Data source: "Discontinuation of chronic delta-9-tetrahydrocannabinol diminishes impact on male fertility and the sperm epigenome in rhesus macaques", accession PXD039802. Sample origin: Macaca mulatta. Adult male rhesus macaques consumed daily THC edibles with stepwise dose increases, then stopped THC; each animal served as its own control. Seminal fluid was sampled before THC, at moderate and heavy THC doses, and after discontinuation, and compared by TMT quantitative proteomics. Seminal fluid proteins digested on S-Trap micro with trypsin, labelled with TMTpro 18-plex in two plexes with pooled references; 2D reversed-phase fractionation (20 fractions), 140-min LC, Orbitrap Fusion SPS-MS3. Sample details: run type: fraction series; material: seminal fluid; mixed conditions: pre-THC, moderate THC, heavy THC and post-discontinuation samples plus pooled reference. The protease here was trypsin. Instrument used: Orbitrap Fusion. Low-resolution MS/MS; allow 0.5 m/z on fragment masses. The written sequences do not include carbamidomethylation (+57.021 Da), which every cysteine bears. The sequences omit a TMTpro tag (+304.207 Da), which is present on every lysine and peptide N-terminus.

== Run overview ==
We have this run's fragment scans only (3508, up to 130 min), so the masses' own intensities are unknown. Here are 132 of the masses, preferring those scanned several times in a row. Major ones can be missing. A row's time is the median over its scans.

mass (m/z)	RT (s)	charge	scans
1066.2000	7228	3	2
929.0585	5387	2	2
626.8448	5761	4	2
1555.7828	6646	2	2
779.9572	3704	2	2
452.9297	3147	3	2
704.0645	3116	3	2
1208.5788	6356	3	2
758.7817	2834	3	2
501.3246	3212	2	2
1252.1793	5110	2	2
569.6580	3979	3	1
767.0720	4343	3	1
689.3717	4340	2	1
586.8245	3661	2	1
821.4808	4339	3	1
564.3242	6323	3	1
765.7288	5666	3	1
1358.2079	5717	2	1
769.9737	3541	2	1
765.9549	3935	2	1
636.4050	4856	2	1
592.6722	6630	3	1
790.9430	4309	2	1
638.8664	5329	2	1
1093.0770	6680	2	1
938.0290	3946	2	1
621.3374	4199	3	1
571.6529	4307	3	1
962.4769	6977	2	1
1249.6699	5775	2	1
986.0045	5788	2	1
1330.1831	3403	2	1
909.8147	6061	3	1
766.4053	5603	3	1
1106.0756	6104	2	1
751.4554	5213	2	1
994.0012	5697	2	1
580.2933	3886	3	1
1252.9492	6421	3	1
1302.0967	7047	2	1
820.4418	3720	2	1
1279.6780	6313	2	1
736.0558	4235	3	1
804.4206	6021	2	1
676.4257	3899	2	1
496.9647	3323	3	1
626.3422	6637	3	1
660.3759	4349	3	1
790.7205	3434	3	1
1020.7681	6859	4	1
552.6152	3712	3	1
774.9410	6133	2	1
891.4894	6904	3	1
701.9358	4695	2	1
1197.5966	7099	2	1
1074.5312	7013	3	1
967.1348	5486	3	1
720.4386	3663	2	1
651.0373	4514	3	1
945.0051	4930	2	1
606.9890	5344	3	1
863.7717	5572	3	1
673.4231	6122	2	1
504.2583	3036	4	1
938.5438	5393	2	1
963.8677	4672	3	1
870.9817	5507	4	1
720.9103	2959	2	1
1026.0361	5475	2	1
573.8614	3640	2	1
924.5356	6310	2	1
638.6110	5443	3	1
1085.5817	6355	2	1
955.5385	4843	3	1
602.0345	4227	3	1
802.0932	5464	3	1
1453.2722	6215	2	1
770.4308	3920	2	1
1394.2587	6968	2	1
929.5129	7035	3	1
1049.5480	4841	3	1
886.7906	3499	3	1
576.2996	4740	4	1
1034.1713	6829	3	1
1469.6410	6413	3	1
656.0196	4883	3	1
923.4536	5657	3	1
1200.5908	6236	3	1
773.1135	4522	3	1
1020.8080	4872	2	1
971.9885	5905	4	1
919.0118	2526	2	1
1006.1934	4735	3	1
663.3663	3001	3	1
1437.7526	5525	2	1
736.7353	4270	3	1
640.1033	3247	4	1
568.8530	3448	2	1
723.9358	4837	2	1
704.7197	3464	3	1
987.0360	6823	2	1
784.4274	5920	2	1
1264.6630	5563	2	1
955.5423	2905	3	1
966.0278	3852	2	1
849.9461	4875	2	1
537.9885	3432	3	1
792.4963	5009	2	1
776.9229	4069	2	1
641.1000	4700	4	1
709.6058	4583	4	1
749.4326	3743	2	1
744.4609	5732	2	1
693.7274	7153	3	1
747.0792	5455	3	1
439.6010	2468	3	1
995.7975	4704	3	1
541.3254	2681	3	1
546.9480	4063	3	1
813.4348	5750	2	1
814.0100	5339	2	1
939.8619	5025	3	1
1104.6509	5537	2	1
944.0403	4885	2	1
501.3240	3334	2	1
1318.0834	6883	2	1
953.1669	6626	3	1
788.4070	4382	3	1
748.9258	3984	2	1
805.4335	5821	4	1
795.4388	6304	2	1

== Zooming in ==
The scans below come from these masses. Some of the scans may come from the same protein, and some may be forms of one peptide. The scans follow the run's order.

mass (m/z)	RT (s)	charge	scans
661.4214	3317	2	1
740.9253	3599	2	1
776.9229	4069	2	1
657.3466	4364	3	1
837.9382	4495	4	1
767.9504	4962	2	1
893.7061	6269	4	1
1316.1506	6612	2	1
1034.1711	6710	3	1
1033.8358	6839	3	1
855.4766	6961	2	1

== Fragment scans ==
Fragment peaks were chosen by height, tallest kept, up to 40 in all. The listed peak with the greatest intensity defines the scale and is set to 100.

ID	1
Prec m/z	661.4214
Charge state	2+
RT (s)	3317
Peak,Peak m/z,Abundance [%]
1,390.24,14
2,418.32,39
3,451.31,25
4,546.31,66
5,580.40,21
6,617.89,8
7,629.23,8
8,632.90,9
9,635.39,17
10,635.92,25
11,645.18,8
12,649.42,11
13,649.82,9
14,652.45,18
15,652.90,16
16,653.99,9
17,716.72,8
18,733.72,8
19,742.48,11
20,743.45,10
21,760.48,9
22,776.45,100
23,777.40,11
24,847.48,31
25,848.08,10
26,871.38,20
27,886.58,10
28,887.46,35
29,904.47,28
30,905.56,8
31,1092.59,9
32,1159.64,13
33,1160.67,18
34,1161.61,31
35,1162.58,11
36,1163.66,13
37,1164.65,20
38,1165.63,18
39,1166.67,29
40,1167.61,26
Putative peptide: IAGLDPK (30%)
From: Proteasome subunit beta (PSMB3, A0A1D5QJA3), if the peptide is right
Peak identities:
390.24: a1+
418.32: b1+
451.31: y1+
546.31: b3+
652.45: parent-H2O++
776.45: y4+
777.40: y4+ isotope
871.38: b6+
887.46: y6-NH3+
904.47: y6+
905.56: y6+ isotope

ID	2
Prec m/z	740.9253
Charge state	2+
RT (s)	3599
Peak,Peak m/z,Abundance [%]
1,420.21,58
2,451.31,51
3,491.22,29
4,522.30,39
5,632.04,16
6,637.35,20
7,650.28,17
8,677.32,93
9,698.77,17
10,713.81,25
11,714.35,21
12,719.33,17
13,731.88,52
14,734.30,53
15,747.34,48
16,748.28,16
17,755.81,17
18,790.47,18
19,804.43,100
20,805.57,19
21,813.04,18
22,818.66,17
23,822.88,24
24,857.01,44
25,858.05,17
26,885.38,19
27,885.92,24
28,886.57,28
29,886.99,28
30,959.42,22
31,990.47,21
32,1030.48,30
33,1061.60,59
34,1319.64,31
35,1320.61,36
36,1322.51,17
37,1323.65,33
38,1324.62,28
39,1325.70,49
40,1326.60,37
Putative peptide: DAWGPGAAK (99%)
From: Transferrin receptor protein 1 (TFRC, F6UX47)
Peak identities:
420.21: b1+
451.31: y1+
491.22: b2+
522.30: y2+
650.28: y4+
677.32: b3+
731.88: parent-H2O++
734.30: b4+
747.34: y5+
748.28: y5+ isotope
804.43: y6+
805.57: y6+ isotope
959.42: b7+
990.47: y7+
1030.48: b8+
1061.60: y8+

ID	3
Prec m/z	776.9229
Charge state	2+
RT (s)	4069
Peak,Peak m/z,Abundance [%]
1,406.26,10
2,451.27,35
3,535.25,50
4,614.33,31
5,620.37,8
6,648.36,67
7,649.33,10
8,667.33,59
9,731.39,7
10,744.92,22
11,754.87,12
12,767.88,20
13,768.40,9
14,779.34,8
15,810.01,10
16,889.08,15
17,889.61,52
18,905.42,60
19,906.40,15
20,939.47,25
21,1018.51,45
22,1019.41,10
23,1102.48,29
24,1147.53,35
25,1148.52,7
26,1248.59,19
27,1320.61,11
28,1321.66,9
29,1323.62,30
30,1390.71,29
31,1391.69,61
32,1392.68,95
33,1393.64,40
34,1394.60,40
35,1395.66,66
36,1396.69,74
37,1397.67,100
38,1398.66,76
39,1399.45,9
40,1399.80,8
Putative peptide: none found

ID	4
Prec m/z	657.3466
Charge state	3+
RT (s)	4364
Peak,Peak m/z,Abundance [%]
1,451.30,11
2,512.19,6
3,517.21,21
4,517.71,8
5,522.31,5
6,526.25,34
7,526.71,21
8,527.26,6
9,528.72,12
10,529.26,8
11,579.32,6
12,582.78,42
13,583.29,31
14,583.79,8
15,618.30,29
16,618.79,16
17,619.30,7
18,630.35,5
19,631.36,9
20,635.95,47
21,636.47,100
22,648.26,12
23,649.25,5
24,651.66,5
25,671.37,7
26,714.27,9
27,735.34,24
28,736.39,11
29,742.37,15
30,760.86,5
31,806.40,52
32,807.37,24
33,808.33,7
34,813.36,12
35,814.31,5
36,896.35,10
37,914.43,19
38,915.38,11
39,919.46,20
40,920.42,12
Putative peptide: DMYVTHLASGM[Oxidation]LGVR (99%)
From: Alpha-mannosidase (MAN2B2, F7GM36)
Peak identities:
451.30: y9-H2O++
526.25: b6++
528.72: y10++
579.32: y11++
582.78: b7++
618.30: b8++
630.35: y6-H2O+
648.26: y6+
649.25: y6+ isotope
714.27: b3+
735.34: y7+
736.39: y7+ isotope
806.40: y8+
807.37: y8+ isotope
813.36: b4+
814.31: b4+ isotope
896.35: b5-H2O+
914.43: b5+
915.38: b5+ isotope
919.46: y9+
920.42: y9+ isotope

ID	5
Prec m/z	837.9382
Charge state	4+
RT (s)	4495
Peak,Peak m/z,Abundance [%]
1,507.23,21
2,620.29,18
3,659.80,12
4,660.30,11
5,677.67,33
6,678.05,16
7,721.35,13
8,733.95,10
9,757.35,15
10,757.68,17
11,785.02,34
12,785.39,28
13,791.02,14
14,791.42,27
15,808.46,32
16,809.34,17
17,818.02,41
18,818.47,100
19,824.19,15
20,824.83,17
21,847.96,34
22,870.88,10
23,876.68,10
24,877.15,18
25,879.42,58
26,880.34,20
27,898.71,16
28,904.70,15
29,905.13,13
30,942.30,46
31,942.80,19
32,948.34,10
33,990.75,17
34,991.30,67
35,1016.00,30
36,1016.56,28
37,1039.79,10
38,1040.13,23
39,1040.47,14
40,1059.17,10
Putative peptide: HYSIRPTAGAQEGTQEPAATVASTLQFGR (90%)
From: Alpha-mannosidase (MAN2B2, F7GM36)
Peak identities:
507.23: y4+
620.29: y5+
677.67: b16+++
721.35: y6+
733.95: b18+++
791.42: y7-NH3+ or b20+++
808.46: y7+
809.34: y7+ isotope
847.96: b22+++
879.42: y8+
880.34: y8+ isotope
948.34: b25+++
1016.00: b16++
1040.13: b27+++

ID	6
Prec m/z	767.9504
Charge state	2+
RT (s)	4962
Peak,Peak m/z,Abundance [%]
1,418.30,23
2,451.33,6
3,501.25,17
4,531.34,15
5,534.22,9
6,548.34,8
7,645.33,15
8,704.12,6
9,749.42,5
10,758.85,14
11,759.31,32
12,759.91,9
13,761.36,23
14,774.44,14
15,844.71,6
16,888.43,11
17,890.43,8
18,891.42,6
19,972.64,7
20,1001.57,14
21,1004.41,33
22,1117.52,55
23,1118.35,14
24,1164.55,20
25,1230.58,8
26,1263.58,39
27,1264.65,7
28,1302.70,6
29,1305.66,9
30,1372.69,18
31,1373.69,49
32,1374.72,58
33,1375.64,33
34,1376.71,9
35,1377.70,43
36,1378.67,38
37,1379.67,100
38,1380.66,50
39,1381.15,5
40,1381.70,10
Putative peptide: LLNENLYVPR (99%)
From: Transferrin receptor protein 1 (TFRC, F6UX47)
Peak identities:
418.30: b1+
531.34: b2+
534.22: y4+
645.33: b3+
759.31: parent-H2O++
761.36: y6+
774.44: b4+
888.43: b5+
890.43: y7+
1001.57: b6+
1004.41: y8+
1117.52: y9+
1118.35: y9+ isotope
1164.55: b7+
1263.58: b8+
1264.65: b8+ isotope

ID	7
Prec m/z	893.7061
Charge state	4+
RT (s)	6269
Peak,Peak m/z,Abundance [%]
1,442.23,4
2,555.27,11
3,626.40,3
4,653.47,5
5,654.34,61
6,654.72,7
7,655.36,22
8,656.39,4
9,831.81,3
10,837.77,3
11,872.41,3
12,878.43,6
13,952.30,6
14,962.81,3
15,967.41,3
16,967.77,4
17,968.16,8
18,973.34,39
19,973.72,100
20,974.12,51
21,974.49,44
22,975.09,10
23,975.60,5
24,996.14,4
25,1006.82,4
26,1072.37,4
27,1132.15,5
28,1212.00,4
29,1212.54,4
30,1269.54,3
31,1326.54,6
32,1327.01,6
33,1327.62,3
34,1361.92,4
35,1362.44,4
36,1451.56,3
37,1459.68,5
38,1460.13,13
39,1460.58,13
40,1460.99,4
Putative peptide: HLVPVANDCYIVLLDQDTNLM[Oxidation]HSIWER (90%)
From: Alpha-mannosidase (MAN2B2, F7GM36)
Peak identities:
442.23: b1+
555.27: b2+
626.40: a3+
654.34: b3+
973.72: y24+++
974.12: y7+
1361.92: y22++
1460.13: y24++

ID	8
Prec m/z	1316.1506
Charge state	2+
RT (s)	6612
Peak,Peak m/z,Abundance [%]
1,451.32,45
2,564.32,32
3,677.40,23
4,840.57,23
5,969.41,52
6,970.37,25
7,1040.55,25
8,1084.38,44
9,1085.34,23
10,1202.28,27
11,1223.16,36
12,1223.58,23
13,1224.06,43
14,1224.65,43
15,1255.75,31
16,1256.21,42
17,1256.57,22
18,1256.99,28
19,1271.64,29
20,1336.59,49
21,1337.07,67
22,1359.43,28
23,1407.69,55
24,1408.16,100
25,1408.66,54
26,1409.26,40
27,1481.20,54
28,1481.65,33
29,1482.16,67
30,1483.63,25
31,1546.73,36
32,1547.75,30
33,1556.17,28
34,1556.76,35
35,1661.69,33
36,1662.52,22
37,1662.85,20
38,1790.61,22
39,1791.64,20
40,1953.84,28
Putative peptide: no confident match

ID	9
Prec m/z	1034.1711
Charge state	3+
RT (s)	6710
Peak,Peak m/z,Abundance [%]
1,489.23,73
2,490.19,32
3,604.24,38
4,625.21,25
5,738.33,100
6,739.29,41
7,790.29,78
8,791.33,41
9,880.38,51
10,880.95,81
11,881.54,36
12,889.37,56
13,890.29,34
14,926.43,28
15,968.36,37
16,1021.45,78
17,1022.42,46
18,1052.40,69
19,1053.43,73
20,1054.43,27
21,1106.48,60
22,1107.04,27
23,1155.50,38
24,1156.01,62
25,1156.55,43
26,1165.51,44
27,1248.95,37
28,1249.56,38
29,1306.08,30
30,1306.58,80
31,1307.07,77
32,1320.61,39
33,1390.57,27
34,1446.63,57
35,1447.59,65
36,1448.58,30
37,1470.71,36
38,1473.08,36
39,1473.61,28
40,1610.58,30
Putative peptide: DGFNPADVEAGLYGSHLYVWDWQR at M+1 (85%)
From: Methanethiol oxidase (SELENBP1, I2CVY8)
Peak identities:
489.23: y3+
490.19: y3+ isotope
604.24: y4+
625.21: b9++
738.33: b4+
739.29: b4+ isotope
790.29: y5+
791.33: y5+ isotope
889.37: y6+
890.29: y6+ isotope
926.43: y15++
968.36: b16++
1021.45: b7+
1022.42: b7+ isotope
1052.40: y7+
1106.48: b18++
1156.01: b19++
1165.51: y8+
1248.95: b20++
1249.56: b9+
1306.58: b21++
1320.61: b10+
1390.57: b22-NH3++ or b22-H2O++
1446.63: y11+
1473.61: b12-NH3+

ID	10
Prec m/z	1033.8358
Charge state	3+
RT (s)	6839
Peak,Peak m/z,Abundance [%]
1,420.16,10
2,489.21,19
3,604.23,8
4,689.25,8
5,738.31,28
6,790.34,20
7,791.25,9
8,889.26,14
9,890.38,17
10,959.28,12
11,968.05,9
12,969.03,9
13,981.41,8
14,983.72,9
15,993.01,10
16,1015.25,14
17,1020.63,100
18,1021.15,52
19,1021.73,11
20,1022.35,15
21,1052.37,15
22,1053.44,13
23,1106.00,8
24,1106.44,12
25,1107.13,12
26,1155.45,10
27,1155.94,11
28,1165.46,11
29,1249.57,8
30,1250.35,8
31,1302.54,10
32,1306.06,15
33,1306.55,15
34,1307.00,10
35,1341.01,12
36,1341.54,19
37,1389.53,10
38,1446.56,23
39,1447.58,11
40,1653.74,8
Putative peptide: DGFNPADVEAGLYGSHLYVWDWQR (99%)
From: Methanethiol oxidase (SELENBP1, I2CVY8)
Peak identities:
420.16: b1+
489.21: y3+
604.23: y4+
689.25: b11++
738.31: b4+
790.34: y5+
791.25: y5+ isotope
889.26: y6+
890.38: y14++ or b15-H2O++
968.05: b16++
981.41: y16-H2O++
1052.37: y7+
1053.44: y7+ isotope
1106.44: b18++
1155.94: b19++
1165.46: y8+
1249.57: b9+
1302.54: y9+
1306.06: b21++
1341.01: y23++
1389.53: y10+
1446.56: y11+
1447.58: y11+ isotope
1653.74: b13+

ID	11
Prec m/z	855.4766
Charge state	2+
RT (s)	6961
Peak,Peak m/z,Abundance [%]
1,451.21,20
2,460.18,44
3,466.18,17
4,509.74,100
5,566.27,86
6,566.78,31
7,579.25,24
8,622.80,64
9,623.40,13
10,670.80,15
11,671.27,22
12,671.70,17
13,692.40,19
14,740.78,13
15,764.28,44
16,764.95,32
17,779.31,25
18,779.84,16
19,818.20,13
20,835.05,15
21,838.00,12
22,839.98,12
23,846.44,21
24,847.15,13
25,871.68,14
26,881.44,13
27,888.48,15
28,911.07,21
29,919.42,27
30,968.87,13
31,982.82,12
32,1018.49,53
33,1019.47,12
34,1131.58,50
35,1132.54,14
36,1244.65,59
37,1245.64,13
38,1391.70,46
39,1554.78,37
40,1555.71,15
Putative peptide: EITEAAVLLFYH (99%)
From: Fibrinogen C-terminal domain-containing protein (EGK_01516, G7ME81)
Peak identities:
466.18: y3+
579.25: y4+
692.40: y5+
846.44: parent-H2O++
919.42: b6+
1018.49: b7+
1019.47: b7+ isotope
1131.58: b8+
1132.54: b8+ isotope
1244.65: b9+
1245.64: b9+ isotope
1391.70: b10+
1554.78: b11+
1555.71: b11+ isotope

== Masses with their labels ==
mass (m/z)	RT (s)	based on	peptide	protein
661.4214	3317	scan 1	IAGLDPK (only a guess)	PSMB3, if the peptide is right
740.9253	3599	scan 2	DAWGPGAAK	TFRC
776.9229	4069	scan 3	not assigned	-
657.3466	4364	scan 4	DMYVTHLASGM[Oxidation]LGVR	MAN2B2
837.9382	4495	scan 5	HYSIRPTAGAQEGTQEPAATVASTLQFGR	MAN2B2
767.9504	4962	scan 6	LLNENLYVPR	TFRC
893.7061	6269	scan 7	HLVPVANDCYIVLLDQDTNLM[Oxidation]HSIWER	MAN2B2
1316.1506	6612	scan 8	not assigned	-
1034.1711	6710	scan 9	DGFNPADVEAGLYGSHLYVWDWQR at M+1	SELENBP1
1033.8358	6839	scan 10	DGFNPADVEAGLYGSHLYVWDWQR	SELENBP1
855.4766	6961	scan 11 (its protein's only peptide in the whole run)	EITEAAVLLFYH	Fibrinogen C-terminal domain-containing protein (G7ME81) (rests on one peptide)

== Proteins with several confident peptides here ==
- Scans 2 and 6: 2 peptides of Transferrin receptor protein 1 (TFRC, F6UX47). These scans cover residues 146-155 and 410-418 of its 760 residues.
- Scans 4, 5 and 7: 3 peptides of Alpha-mannosidase (MAN2B2, F7GM36). These scans cover residues 461-475, 567-595 and 607-633 of its 1011 residues.